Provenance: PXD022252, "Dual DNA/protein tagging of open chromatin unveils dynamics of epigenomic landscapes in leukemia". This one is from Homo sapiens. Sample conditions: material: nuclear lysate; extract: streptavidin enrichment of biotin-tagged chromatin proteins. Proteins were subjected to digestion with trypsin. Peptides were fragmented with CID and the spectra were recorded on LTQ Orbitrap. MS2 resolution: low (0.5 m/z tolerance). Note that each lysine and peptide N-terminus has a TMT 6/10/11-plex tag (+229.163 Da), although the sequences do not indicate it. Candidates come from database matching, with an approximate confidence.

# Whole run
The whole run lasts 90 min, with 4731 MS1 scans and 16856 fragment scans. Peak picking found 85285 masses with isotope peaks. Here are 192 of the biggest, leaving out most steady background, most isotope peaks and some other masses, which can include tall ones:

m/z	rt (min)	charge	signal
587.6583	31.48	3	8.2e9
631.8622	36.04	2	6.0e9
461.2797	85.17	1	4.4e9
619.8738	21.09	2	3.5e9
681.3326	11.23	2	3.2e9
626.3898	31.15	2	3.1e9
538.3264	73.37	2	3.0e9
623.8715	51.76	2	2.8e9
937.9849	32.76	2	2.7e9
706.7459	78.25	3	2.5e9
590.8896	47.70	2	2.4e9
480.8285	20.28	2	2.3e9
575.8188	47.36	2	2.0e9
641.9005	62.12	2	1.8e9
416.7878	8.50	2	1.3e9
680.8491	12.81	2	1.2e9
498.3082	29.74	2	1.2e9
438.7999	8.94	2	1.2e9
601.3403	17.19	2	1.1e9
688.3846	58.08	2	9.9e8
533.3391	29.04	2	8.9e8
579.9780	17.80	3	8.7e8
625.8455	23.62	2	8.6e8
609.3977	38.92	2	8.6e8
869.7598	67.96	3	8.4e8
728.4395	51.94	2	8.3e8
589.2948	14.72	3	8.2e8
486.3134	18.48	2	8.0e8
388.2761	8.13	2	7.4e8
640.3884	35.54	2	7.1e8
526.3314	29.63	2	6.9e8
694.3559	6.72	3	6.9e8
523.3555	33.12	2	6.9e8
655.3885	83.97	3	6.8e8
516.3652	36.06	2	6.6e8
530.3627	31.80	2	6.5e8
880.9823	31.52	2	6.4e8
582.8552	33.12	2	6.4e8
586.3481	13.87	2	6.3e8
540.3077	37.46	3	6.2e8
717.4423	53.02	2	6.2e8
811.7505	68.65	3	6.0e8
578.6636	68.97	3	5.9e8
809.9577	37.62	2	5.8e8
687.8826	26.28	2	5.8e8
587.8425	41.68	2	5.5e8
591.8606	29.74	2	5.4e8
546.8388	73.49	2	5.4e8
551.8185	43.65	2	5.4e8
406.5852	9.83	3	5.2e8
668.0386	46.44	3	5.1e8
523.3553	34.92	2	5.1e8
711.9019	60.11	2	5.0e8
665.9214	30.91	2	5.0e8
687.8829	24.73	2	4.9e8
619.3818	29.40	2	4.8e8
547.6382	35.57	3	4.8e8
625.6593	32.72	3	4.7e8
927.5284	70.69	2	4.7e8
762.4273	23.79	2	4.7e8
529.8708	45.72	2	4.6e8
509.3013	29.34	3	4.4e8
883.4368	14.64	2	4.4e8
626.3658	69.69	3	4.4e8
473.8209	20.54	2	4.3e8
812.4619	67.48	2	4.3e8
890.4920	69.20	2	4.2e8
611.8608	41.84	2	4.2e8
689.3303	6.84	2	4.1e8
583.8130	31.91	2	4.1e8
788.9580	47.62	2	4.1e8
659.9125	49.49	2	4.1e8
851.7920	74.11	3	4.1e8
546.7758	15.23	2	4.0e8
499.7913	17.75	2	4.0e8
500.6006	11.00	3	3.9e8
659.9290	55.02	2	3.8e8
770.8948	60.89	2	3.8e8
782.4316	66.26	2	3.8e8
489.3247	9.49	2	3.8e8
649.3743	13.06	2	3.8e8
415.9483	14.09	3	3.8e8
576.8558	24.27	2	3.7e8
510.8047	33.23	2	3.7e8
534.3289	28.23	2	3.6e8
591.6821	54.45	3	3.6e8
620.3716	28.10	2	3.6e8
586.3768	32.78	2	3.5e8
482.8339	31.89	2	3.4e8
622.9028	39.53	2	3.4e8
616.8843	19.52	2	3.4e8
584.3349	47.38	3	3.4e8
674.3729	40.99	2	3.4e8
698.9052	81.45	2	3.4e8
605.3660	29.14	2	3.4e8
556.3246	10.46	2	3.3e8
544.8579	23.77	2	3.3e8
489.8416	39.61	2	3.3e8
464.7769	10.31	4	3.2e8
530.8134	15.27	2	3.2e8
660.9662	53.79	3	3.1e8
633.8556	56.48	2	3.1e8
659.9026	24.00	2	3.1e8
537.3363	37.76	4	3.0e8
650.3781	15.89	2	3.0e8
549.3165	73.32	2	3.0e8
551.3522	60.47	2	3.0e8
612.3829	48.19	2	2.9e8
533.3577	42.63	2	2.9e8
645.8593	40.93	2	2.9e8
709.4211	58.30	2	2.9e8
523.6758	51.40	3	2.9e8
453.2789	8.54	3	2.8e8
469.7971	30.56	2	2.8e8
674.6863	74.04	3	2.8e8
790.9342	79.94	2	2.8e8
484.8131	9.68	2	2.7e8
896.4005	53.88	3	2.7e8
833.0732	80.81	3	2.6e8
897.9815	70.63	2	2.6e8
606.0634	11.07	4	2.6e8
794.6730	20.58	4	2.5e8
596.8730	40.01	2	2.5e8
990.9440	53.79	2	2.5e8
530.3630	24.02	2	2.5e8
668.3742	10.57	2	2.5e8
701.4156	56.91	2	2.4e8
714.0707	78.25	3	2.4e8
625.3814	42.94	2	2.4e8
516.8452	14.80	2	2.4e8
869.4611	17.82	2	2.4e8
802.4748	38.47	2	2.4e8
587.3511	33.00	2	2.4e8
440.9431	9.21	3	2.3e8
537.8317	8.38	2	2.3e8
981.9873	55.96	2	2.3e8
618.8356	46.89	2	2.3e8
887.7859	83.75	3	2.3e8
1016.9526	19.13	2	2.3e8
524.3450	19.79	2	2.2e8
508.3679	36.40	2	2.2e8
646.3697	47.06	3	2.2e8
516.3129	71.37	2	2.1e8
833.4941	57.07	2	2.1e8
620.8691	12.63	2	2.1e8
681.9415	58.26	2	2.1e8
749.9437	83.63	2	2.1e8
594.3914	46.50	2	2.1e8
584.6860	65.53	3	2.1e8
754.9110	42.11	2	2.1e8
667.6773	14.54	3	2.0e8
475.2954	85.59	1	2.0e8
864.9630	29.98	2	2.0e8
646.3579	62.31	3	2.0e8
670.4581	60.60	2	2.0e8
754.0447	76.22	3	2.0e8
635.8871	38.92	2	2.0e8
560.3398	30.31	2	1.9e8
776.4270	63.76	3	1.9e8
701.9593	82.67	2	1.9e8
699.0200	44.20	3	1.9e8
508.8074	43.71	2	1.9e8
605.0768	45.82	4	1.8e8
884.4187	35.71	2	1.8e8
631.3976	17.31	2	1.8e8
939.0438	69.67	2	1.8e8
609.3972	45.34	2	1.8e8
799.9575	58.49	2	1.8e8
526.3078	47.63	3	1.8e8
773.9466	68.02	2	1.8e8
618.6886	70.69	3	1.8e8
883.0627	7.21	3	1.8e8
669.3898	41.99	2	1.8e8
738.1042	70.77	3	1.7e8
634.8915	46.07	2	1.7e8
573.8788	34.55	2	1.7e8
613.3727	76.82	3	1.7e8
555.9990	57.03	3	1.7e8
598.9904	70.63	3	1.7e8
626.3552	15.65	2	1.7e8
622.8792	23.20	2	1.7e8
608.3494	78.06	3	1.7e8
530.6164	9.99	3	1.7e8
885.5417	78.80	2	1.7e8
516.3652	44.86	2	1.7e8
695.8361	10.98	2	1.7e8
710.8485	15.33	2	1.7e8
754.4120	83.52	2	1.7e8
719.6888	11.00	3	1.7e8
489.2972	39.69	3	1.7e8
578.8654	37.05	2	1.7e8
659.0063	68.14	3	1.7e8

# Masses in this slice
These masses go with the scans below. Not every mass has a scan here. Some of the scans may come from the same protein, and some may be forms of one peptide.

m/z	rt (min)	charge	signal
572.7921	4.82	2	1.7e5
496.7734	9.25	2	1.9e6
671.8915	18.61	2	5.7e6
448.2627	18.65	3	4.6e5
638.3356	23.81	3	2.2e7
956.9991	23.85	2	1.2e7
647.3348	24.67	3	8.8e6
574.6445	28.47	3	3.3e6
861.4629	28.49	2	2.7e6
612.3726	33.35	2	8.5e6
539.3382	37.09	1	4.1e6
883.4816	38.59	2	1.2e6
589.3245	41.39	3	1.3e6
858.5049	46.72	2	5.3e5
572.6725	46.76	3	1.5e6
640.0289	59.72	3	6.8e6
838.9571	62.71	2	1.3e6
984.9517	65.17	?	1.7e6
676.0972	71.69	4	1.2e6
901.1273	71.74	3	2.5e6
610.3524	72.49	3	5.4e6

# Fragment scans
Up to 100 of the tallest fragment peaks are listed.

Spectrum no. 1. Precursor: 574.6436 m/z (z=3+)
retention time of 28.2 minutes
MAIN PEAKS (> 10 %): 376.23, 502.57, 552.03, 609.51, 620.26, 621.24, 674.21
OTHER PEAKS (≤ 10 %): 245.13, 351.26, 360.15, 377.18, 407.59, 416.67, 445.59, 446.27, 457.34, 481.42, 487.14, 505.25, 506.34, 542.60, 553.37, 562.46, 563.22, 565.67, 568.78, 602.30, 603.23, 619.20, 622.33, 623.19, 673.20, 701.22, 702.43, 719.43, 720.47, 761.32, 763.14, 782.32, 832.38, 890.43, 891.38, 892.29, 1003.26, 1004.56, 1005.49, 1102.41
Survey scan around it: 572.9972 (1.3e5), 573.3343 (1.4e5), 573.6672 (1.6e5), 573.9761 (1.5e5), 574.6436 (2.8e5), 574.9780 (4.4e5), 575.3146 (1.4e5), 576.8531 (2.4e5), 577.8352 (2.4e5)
Likeliest peptide: DSTEVEIVDEK, 0.99
What each peak is: y4^2 at 360.15, y1 at 376.23, y1 isotope at 377.18, b6^2 at 445.59, b7^2 at 502.57, y2 at 505.25, y2 isotope at 506.34, b8^2 at 552.03, precursor-18^3 at 568.78, y3-18 at 602.30, y3-18 isotope at 603.23, b9^2 at 609.51, y3 at 620.26, y3 isotope at 621.24, b10^2 at 674.21, y4 at 719.43, y4 isotope at 720.47, b5 at 761.32, b6 at 890.43, b6 isotope at 891.38

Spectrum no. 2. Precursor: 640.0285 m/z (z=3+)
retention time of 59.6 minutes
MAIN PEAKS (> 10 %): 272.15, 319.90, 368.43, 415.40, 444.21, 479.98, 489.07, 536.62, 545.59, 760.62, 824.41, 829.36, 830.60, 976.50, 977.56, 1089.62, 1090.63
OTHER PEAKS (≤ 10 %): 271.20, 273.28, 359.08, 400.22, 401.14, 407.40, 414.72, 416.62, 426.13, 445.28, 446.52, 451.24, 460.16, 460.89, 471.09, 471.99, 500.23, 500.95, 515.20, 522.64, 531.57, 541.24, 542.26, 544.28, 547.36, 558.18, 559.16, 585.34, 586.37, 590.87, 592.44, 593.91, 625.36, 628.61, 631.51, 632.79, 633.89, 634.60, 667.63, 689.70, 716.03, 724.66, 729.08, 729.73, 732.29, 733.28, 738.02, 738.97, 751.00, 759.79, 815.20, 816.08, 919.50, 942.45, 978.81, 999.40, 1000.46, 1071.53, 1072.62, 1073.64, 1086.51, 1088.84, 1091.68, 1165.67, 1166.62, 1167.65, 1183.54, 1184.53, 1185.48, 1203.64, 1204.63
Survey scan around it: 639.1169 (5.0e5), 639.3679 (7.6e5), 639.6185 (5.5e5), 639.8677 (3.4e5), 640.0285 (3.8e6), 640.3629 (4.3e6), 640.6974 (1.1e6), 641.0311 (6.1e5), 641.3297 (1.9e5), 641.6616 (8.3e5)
Likeliest peptide: TLPPPPSGLPFNAQPR, 0.99
What each peak is: y2 at 272.15, b4^2 at 319.90, b5^2 at 368.43, y3 at 400.22, y7^2 at 415.40, b2 at 444.21, b2 isotope at 445.28, b8-18^2 at 479.98, b8^2 at 489.07, b9-18^2 at 536.62, b3 at 541.24, b9^2 at 545.59, y11^2 at 592.44, b10^2 at 593.91, y6 at 732.29, y6 isotope at 733.28, y14^2 at 738.02, b13^2 at 759.79, b14^2 at 824.41, y7 at 829.36, y8 at 942.45, b8 at 976.50, y9 at 999.40, y9 isotope at 1000.46, b9 at 1089.62, b9 isotope at 1090.63, y11 at 1183.54

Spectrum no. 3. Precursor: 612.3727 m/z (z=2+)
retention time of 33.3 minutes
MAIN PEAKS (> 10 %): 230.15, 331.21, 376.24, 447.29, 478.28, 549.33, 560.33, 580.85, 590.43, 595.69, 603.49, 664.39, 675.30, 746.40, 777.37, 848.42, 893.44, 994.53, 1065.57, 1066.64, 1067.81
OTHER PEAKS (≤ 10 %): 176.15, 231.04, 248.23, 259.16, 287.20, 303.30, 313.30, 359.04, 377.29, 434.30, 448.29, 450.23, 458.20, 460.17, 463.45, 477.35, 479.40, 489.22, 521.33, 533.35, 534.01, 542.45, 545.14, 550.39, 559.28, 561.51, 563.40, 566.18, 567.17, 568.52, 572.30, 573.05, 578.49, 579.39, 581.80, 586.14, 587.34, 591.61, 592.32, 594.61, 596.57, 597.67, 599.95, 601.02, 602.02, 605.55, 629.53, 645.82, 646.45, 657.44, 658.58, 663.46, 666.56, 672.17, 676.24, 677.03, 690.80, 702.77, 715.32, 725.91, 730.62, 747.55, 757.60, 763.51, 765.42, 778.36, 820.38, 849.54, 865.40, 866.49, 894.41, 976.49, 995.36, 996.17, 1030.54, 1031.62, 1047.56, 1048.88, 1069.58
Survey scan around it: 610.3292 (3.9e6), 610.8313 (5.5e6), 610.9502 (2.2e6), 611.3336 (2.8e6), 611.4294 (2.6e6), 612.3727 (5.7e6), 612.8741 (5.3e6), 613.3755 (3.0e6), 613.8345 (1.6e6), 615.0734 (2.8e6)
Likeliest peptide: TFADLAK, 0.99
What each peak is: a1 at 303.30, b1 at 331.21, y1 at 376.24, y1 isotope at 377.29, y2 at 447.29, y2 isotope at 448.29, a2 at 450.23, b2-18 at 460.17, b2 at 478.28, b2 isotope at 479.40, b3 at 549.33, b3 isotope at 550.39, y3 at 560.33, y3 isotope at 561.51, precursor-18^2 at 603.49, b4 at 664.39, y4 at 675.30, y4 isotope at 676.24, y5 at 746.40, y5 isotope at 747.55, b5 at 777.37, b5 isotope at 778.36, b6 at 848.42, b6 isotope at 849.54, y6 at 893.44, y6 isotope at 894.41

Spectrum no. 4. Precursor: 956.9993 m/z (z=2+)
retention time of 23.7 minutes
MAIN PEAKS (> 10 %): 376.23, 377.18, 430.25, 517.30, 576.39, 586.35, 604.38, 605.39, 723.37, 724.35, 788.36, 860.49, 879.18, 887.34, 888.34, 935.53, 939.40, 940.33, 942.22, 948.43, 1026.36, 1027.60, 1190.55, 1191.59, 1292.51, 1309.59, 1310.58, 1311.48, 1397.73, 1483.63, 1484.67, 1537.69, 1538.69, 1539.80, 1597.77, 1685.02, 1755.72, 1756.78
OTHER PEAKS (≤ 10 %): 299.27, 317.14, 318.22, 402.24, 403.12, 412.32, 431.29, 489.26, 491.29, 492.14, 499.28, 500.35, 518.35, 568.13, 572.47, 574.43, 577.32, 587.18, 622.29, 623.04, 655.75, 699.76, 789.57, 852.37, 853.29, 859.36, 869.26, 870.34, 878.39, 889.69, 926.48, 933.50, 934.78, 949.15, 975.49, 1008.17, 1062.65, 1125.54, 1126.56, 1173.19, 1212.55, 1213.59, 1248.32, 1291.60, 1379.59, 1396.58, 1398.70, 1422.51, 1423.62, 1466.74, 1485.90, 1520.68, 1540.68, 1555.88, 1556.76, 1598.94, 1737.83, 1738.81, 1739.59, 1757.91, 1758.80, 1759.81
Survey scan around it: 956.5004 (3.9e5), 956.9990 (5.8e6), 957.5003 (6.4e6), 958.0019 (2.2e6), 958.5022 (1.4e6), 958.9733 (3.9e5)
Likeliest peptide: SISSPSVSSETMDK, 0.99
What each peak is: b1 at 317.14, y1 at 376.23, y1 isotope at 377.18, a2 at 402.24, b2-18 at 412.32, b2 at 430.25, b2 isotope at 431.29, a3 at 489.26, y2 at 491.29, b3-18 at 499.28, b3 at 517.30, b3 isotope at 518.35, a4 at 576.39, b4-18 at 586.35, b4 at 604.38, b4 isotope at 605.39, y3 at 622.29, y4 at 723.37, y4 isotope at 724.35, b6 at 788.36, y5 at 852.37, y5 isotope at 853.29, b7 at 887.34, y6 at 939.40, y6 isotope at 940.33, y7 at 1026.36, y8 at 1125.54, b10 at 1190.55, y9 at 1212.55, y10-17 at 1292.51, y10 at 1309.59, y11-17 at 1379.59, y11 at 1396.58, y12-17 at 1466.74, y12 at 1483.63, b13 at 1537.69

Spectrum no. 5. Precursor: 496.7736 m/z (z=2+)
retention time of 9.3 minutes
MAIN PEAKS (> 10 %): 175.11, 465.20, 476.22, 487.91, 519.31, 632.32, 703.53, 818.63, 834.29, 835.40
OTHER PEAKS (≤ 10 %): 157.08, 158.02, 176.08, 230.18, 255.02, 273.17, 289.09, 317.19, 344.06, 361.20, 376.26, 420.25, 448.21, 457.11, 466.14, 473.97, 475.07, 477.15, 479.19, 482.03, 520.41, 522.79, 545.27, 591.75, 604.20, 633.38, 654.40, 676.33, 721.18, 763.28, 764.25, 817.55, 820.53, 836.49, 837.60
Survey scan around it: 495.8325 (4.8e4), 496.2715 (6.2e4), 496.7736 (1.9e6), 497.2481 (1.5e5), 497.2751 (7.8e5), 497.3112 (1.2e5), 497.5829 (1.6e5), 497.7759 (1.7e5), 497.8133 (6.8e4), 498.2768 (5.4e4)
Likeliest peptide: SMALADR, 0.99
What each peak is: y1-17 at 158.02, y1 at 175.11, b1 at 317.19, y3-17 at 344.06, y3 at 361.20, b2 at 448.21, precursor-18^2 at 487.91, b3 at 519.31, b3 isotope at 520.41, y5 at 545.27, b4 at 632.32, b4 isotope at 633.38, y6 at 676.33, b5 at 703.53

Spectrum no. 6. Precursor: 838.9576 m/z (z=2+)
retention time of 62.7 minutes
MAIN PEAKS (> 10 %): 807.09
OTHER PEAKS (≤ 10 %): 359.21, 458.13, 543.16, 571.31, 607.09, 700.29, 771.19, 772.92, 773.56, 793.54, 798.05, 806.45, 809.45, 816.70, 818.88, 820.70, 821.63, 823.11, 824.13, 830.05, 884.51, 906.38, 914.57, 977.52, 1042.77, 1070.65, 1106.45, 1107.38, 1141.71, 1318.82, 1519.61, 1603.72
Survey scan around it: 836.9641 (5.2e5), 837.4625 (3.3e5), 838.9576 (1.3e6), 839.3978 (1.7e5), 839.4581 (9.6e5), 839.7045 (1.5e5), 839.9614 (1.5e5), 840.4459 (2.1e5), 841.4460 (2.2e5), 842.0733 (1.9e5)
Likeliest peptide: EVLEALGEVM(ox)VSR, 0.90
What each peak is: b2 at 458.13, b4 at 700.29, precursor-18^2 at 830.05, b6 at 884.51, b8 at 1070.65, y12 at 1318.82

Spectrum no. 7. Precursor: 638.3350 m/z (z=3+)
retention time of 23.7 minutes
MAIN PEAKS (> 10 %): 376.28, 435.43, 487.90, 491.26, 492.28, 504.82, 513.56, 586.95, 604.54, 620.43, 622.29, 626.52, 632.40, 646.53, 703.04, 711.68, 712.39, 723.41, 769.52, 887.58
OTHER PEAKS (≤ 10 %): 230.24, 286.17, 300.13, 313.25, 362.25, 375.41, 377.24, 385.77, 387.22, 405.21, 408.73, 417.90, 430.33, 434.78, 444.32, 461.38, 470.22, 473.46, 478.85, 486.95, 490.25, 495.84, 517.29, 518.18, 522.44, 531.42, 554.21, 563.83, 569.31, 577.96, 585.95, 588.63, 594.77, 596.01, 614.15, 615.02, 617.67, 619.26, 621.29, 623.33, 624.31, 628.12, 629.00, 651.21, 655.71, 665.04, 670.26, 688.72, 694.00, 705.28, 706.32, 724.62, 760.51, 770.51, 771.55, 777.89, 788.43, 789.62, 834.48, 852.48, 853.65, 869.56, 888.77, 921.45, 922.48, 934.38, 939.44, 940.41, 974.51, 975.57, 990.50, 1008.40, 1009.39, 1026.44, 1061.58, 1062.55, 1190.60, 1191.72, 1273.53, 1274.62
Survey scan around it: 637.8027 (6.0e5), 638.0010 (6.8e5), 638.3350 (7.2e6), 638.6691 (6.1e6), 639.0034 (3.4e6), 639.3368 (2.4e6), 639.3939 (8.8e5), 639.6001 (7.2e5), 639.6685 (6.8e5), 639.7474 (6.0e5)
Same neutral mass as scan 4, in a different charge state and at about the same time. Recurring here: scan 4's b6, b7, b10, y1, y2, y3, y4 and y5.
Likeliest peptide: SISSPSVSSETMDK, 0.99
What each peak is: y1 at 376.28, y1 isotope at 377.24, b2 at 430.33, b7-18^2 at 435.43, b7^2 at 444.32, y6^2 at 470.22, b8-18^2 at 478.85, b8^2 at 487.90, y2 at 491.26, y2 isotope at 492.28, y7-18^2 at 504.82, b3 at 517.29, b3 isotope at 518.18, b9-18^2 at 522.44, b10-18^2 at 586.95, b10^2 at 596.01, b4 or y3-18 at 604.54, y3 at 622.29, y3 isotope at 623.33, precursor-18^3 at 632.40, b11^2 at 646.53, b12-18^2 at 703.04, b12^2 at 711.68, y4 at 723.41, b13^2 at 769.52, b6 at 788.43, b6 isotope at 789.62, y5-18 at 834.48, y5 at 852.48, y5 isotope at 853.65, b7-18 at 869.56, b7 at 887.58, b7 isotope at 888.77, y6-18 at 921.45, y6-18 isotope at 922.48, b8 at 974.51, b8 isotope at 975.57, b9 at 1061.58, b9 isotope at 1062.55, b10 at 1190.60, b10 isotope at 1191.72

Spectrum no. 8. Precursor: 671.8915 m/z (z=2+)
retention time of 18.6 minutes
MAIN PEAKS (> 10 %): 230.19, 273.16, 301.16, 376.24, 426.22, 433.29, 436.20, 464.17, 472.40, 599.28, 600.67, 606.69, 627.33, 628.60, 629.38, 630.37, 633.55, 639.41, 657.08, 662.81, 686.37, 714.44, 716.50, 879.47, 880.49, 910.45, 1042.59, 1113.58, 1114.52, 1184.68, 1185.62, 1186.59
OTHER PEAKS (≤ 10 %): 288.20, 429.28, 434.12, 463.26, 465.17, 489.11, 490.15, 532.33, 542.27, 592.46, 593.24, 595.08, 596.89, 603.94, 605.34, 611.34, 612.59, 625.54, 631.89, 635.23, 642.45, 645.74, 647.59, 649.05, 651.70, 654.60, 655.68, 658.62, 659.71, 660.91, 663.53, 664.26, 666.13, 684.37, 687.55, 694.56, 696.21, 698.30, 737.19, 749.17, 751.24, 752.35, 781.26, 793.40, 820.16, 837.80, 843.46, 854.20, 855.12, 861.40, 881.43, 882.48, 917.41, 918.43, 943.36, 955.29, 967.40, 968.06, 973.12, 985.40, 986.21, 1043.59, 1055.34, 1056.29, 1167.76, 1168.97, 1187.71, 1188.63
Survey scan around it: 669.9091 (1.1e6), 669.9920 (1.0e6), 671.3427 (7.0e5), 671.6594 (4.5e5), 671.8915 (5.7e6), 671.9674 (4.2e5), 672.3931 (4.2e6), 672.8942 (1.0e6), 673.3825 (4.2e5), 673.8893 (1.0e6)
Likeliest peptide: AYYSPVGK, 0.99
What each peak is: a1 at 273.16, b1 at 301.16, y1 at 376.24, y2 at 433.29, y2 isotope at 434.12, a2 at 436.20, b2 at 464.17, b2 isotope at 465.17, y3 at 532.33, a3 at 599.28, y4-18 at 611.34, b3 at 627.33, y4 at 629.38, y4 isotope at 630.37, precursor-18^2 at 662.81, a4 at 686.37, b4 at 714.44, y5 at 716.50, b5-18 at 793.40, y6-18 at 861.40, y6 at 879.47, y6 isotope at 880.49, a6 at 882.48, b6 at 910.45, b7 at 967.40, y7 at 1042.59, y7 isotope at 1043.59

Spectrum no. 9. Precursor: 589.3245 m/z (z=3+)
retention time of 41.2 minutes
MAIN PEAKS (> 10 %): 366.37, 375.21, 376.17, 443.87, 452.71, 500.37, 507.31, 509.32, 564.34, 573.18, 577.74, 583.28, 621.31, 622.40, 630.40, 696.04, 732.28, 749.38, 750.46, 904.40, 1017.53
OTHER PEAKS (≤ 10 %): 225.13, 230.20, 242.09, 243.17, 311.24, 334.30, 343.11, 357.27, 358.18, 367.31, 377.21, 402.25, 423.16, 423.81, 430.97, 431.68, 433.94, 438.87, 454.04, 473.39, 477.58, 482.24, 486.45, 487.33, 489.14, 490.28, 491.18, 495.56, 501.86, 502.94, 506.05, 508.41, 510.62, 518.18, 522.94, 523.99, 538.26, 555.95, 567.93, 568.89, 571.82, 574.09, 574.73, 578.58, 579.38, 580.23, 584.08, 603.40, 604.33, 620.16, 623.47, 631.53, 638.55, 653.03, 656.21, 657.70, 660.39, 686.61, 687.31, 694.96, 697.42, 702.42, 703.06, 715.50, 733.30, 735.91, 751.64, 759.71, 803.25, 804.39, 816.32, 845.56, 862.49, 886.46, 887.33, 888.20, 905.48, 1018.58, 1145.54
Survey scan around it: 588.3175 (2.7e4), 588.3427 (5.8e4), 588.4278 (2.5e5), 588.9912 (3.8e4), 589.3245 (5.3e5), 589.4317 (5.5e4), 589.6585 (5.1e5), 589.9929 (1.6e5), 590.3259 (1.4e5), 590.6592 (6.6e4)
Likeliest peptide: ITPDM(ox)TLQNMK, 0.99
What each peak is: y1-18 at 358.18, y4^2 at 375.21, y1 at 376.17, y1 isotope at 377.21, b5^2 at 402.25, y5^2 at 431.68, b6-18^2 at 443.87, b6^2 at 452.71, y6^2 at 482.24, b7-18^2 at 500.37, y2 at 507.31, y2 isotope at 508.41, b7^2 at 509.32, y7^2 at 555.95, b8-18^2 at 564.34, b8^2 at 573.18, precursor-18^3 at 583.28, y3 at 621.31, y3 isotope at 622.40, b9^2 at 630.40, b10^2 at 696.04, y4-17 at 732.28, y4-17 isotope at 733.30, y4 at 749.38, y4 isotope at 750.46, b5 at 803.25, b5 isotope at 804.39, b6-18 at 886.46, b6-18 isotope at 887.33, b6 at 904.40, b6 isotope at 905.48, b7 at 1017.53, b7 isotope at 1018.58

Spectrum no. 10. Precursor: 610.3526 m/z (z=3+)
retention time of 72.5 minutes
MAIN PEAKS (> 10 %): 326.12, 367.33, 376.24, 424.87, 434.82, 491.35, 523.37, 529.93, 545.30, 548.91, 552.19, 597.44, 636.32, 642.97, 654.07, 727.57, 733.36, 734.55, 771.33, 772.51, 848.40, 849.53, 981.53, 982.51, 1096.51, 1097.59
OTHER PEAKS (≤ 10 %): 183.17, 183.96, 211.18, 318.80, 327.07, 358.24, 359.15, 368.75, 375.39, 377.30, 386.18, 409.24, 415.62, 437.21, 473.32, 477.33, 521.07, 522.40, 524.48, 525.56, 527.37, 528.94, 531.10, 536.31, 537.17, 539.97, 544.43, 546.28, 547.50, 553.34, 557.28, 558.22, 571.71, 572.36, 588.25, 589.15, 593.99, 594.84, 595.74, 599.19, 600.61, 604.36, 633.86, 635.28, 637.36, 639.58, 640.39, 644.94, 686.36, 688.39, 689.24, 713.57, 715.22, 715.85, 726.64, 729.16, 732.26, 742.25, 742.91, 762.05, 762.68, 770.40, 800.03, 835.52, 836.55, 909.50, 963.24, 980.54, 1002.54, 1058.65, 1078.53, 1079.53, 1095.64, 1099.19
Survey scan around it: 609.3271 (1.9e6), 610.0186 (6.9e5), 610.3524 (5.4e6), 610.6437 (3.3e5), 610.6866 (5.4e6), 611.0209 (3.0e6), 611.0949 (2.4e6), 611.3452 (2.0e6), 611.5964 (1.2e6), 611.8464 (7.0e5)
Likeliest peptide: N(deam)SIPEPIDPLFK, 0.95
What each peak is: y3^2 at 318.80, y1-18 at 358.24, y1-18 isotope at 359.15, y4^2 at 367.33, y1 at 376.24, y1 isotope at 377.30, y5^2 at 424.87, b6^2 at 434.82, b7^2 at 491.35, y2 at 523.37, y2 isotope at 524.48, y7^2 at 529.93, b3 at 545.30, b3 isotope at 546.28, b8^2 at 548.91, b9-18^2 at 588.25, b9^2 at 597.44, y3 at 636.32, y3 isotope at 637.36, y9^2 at 642.97, b10^2 at 654.07, b11^2 at 727.57, y4 at 733.36, y4 isotope at 734.55, y11^2 at 742.91, b5 at 771.33, b5 isotope at 772.51, y5 at 848.40, y5 isotope at 849.53, b7 at 981.53, b7 isotope at 982.51, y7 at 1058.65, b8-18 at 1078.53, b8 at 1096.51, b8 isotope at 1097.59

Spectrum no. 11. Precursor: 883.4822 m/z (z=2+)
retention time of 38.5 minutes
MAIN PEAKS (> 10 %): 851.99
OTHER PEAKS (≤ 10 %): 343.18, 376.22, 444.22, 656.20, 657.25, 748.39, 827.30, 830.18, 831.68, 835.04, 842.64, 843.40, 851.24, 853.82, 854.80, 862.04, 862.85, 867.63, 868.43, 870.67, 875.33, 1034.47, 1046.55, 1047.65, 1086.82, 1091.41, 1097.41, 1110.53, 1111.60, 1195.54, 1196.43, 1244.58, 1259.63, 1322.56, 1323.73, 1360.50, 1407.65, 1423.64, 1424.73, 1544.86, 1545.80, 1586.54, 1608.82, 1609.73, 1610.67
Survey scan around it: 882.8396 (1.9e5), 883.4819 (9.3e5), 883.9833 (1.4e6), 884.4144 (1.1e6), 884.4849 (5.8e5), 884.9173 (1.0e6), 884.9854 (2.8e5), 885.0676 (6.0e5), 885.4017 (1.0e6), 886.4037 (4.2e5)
Likeliest peptide: ITPDMTLQNM(ox)K, 0.45; alternatively ITPDM(ox)TLQNMK, 0.45
The site of the modification is ambiguous.
What each peak is, assuming the first: y1 at 376.22, b2 at 444.22, b4 at 656.20, b8-18 at 1111.60

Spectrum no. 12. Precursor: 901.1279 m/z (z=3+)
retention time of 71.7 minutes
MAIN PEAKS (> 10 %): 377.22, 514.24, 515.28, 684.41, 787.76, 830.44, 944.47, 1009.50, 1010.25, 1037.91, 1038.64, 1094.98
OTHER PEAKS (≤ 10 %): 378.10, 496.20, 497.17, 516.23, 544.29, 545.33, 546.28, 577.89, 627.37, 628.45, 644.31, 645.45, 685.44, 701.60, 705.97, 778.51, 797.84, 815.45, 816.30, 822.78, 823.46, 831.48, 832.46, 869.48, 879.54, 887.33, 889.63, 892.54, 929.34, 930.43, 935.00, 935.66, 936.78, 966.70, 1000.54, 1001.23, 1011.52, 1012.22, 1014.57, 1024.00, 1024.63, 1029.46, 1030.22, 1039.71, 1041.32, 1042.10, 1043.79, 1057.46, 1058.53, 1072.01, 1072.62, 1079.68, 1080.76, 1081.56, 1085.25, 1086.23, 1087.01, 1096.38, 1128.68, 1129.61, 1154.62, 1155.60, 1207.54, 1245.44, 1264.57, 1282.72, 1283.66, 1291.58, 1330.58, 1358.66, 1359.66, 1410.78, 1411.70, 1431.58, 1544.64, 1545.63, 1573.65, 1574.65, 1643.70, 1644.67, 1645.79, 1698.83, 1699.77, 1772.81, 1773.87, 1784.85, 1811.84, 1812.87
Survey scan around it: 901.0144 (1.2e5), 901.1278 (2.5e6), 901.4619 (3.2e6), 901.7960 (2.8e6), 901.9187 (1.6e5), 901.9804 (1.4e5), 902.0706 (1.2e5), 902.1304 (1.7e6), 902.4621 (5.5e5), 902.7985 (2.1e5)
Likeliest peptide: FPAVGEPNIQQYAQNMGLPQNR, 0.99
What each peak is: b1 at 377.22, b1 isotope at 378.10, y4 at 514.24, y4 isotope at 515.28, b3 at 545.33, b3 isotope at 546.28, y5 at 627.37, y5 isotope at 628.45, b4 at 644.31, b4 isotope at 645.45, y6 at 684.41, y6 isotope at 685.44, b11^2 at 705.97, b12^2 at 787.76, y7 at 815.45, y7 isotope at 816.30, b6 at 830.44, b6 isotope at 831.48, y8 at 929.34, y8 isotope at 930.43, b15^2 at 944.47, b16^2 at 1009.50, b17^2 at 1037.91, y9 at 1057.46, y9 isotope at 1058.53, b18^2 at 1094.98, y10 at 1128.68, y10 isotope at 1129.61, b9 at 1154.62, b9 isotope at 1155.60, b10 at 1282.72, b10 isotope at 1283.66, y11 at 1291.58, b11 at 1410.78, b11 isotope at 1411.70

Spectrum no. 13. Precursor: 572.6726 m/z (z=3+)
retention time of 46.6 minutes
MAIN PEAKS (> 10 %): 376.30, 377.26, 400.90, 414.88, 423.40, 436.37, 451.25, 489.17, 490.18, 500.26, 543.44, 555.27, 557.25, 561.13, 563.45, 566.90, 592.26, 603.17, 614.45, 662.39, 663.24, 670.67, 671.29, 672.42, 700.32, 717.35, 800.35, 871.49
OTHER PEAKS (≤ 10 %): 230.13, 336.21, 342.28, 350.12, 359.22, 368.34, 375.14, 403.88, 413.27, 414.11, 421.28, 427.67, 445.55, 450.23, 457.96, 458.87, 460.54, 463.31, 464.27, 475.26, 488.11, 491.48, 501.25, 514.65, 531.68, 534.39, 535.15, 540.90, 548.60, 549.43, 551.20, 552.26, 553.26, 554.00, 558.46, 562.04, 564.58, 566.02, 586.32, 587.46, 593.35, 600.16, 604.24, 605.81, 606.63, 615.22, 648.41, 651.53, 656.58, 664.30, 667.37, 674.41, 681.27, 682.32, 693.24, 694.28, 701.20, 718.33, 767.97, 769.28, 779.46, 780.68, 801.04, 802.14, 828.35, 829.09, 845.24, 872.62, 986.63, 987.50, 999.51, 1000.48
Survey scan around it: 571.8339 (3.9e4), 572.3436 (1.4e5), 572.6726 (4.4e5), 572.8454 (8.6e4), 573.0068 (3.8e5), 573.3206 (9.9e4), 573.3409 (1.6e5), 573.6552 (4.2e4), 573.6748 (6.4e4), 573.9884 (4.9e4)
Likeliest peptide: SLLQEAQNNLK, 0.99
What each peak is: y4^2 or y1-17 at 359.22, y1 at 376.30, y1 isotope at 377.26, b5^2 at 400.90, y5^2 at 423.40, b6^2 at 436.37, y2 at 489.17, y2 isotope at 490.18, b7^2 at 500.26, b3 at 543.44, b8^2 at 557.25, precursor-18^3 at 566.90, y3 at 603.17, b9^2 at 614.45, b10^2 at 670.67, b4 at 671.29, b4 isotope at 672.42, y10^2 or y4-17 at 700.32, y4 at 717.35, y4 isotope at 718.33, b5 at 800.35, b6 at 871.49, b6 isotope at 872.62, b7 at 999.51, b7 isotope at 1000.48

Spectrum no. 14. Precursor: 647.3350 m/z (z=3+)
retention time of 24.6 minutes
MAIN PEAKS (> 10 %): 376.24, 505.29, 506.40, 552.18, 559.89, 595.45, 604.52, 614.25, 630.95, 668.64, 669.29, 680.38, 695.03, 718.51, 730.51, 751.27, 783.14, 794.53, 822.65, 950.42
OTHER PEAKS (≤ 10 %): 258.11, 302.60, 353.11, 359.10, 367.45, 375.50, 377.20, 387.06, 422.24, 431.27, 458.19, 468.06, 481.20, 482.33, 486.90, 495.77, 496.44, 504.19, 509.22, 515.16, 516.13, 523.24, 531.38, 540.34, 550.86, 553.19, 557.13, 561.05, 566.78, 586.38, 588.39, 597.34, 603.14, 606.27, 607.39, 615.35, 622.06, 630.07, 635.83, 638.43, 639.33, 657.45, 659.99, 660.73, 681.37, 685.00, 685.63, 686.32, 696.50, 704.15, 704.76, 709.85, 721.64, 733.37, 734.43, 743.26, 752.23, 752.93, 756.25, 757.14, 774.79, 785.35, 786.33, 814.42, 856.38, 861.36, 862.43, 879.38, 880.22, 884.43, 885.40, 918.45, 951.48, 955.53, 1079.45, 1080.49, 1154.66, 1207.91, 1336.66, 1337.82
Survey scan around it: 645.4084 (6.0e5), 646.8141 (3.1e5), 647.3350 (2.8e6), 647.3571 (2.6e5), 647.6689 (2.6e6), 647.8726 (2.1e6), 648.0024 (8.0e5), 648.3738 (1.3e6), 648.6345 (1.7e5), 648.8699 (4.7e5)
Likeliest peptide: no confident match

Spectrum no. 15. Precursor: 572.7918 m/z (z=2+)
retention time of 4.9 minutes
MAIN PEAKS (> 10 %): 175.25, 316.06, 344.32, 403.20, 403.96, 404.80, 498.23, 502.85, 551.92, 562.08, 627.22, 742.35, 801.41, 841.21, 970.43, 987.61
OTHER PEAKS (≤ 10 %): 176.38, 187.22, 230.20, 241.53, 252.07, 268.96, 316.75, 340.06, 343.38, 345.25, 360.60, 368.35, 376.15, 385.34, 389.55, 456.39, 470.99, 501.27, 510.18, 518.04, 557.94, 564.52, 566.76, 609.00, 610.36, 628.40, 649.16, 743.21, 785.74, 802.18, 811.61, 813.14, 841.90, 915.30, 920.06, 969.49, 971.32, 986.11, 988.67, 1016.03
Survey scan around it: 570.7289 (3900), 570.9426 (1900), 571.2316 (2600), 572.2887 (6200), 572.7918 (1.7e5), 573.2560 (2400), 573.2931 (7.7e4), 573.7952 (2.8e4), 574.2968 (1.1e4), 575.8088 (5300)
Likeliest peptide: NPGEDVER, 0.98
What each peak is: y1 at 175.25, a1 at 316.06, b1 at 344.32, y3-18 at 385.34, y3 at 403.20, b3 at 498.23, y4-17 at 501.27, b4-17 at 610.36, b4 at 627.22, b4 isotope at 628.40, b5 at 742.35, b5 isotope at 743.21, y7 at 801.41, b6 at 841.21, b7 at 970.43, b7 isotope at 971.32

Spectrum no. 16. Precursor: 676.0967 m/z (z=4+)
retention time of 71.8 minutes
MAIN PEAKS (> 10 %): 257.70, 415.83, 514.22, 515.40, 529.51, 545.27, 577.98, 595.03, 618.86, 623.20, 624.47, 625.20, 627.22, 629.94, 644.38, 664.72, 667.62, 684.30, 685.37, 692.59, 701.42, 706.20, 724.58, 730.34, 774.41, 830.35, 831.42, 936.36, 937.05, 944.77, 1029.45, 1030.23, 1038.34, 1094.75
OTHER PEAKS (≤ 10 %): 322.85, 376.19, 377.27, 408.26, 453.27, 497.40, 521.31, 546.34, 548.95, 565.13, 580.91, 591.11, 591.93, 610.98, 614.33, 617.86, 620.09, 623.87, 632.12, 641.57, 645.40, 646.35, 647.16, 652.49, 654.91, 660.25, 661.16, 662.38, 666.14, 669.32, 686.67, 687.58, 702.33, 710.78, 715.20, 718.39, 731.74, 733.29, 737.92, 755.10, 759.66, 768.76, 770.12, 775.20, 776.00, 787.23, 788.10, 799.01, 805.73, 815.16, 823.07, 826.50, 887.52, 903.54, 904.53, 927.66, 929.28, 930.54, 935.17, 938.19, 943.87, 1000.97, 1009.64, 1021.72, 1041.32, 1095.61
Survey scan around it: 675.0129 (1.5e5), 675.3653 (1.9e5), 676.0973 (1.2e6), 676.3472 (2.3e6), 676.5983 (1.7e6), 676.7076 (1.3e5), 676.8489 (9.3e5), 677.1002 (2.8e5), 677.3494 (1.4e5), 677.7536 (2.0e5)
Same neutral mass as scan 12, at another charge and at about the same time. The peaks in common include that scan's b4, b6, b11^2, b17^2, b18^2, y4, y5 and y6.
Likeliest peptide: FPAVGEPNIQQYAQNMGLPQNR, 0.99
What each peak is: y4^2 at 257.70, b6^2 at 415.83, y4 at 514.22, y4 isotope at 515.40, y9^2 at 529.51, b3 at 545.27, b3 isotope at 546.34, y5 at 627.22, b4 at 644.38, b4 isotope at 645.40, y6 at 684.30, y6 isotope at 685.37, b5 at 701.42, b5 isotope at 702.33, b11^2 at 706.20, y13^2 at 774.41, b13^2 at 823.07, b6 at 830.35, b6 isotope at 831.42, y16^2 at 936.36, y18^2 at 1029.45, b17^2 at 1038.34, b18^2 at 1094.75

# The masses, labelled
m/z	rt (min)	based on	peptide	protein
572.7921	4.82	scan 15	NPGEDVER	DDX55
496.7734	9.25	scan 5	SMALADR	DDX55
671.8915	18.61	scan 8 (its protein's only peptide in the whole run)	AYYSPVGK	ADAM17 (rests on one peptide)
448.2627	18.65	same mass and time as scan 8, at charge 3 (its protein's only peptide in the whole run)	AYYSPVGK	ADAM17 (rests on one peptide)
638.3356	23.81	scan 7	SISSPSVSSETMDK	RANBP2
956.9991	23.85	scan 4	SISSPSVSSETMDK	RANBP2
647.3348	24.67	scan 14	unlabelled	-
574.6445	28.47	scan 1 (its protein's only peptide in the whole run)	DSTEVEIVDEK	LARP1B (rests on one peptide)
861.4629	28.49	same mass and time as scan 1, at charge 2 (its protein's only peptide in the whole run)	DSTEVEIVDEK	LARP1B (rests on one peptide)
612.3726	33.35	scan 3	TFADLAK	RANBP2
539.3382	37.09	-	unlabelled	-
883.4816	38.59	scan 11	ITPDMTLQNM(ox)K (site uncertain)	RANBP2
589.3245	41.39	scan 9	ITPDM(ox)TLQNMK	RANBP2
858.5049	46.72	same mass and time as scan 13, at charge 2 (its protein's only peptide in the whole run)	SLLQEAQNNLK	IPPK (rests on one peptide)
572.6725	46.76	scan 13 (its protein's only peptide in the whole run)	SLLQEAQNNLK	IPPK (rests on one peptide)
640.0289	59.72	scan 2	TLPPPPSGLPFNAQPR	U2SURP
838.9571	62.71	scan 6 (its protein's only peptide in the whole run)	EVLEALGEVM(ox)VSR	ABCF1 (rests on one peptide)
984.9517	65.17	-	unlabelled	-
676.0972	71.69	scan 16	FPAVGEPNIQQYAQNMGLPQNR	OGT
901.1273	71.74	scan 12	FPAVGEPNIQQYAQNMGLPQNR	OGT
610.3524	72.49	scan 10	N(deam)SIPEPIDPLFK	RANBP2 (or a close relative)

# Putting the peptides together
- Scans 3, 4, 7, 9, 10 and 11: 4 peptides of E3 SUMO-protein ligase RanBP2 (RANBP2, P49792). These scans cover residues 620-631, 1946-1952, 2386-2396 and 2802-2815 of its 3224 residues. 1 of the peptides could also come from a close relative.
- Scans 5 and 15: 2 peptides of ATP-dependent RNA helicase DDX55 (DDX55, Q8NHQ9). These scans cover residues 122-129 and 409-415 of its 600 residues.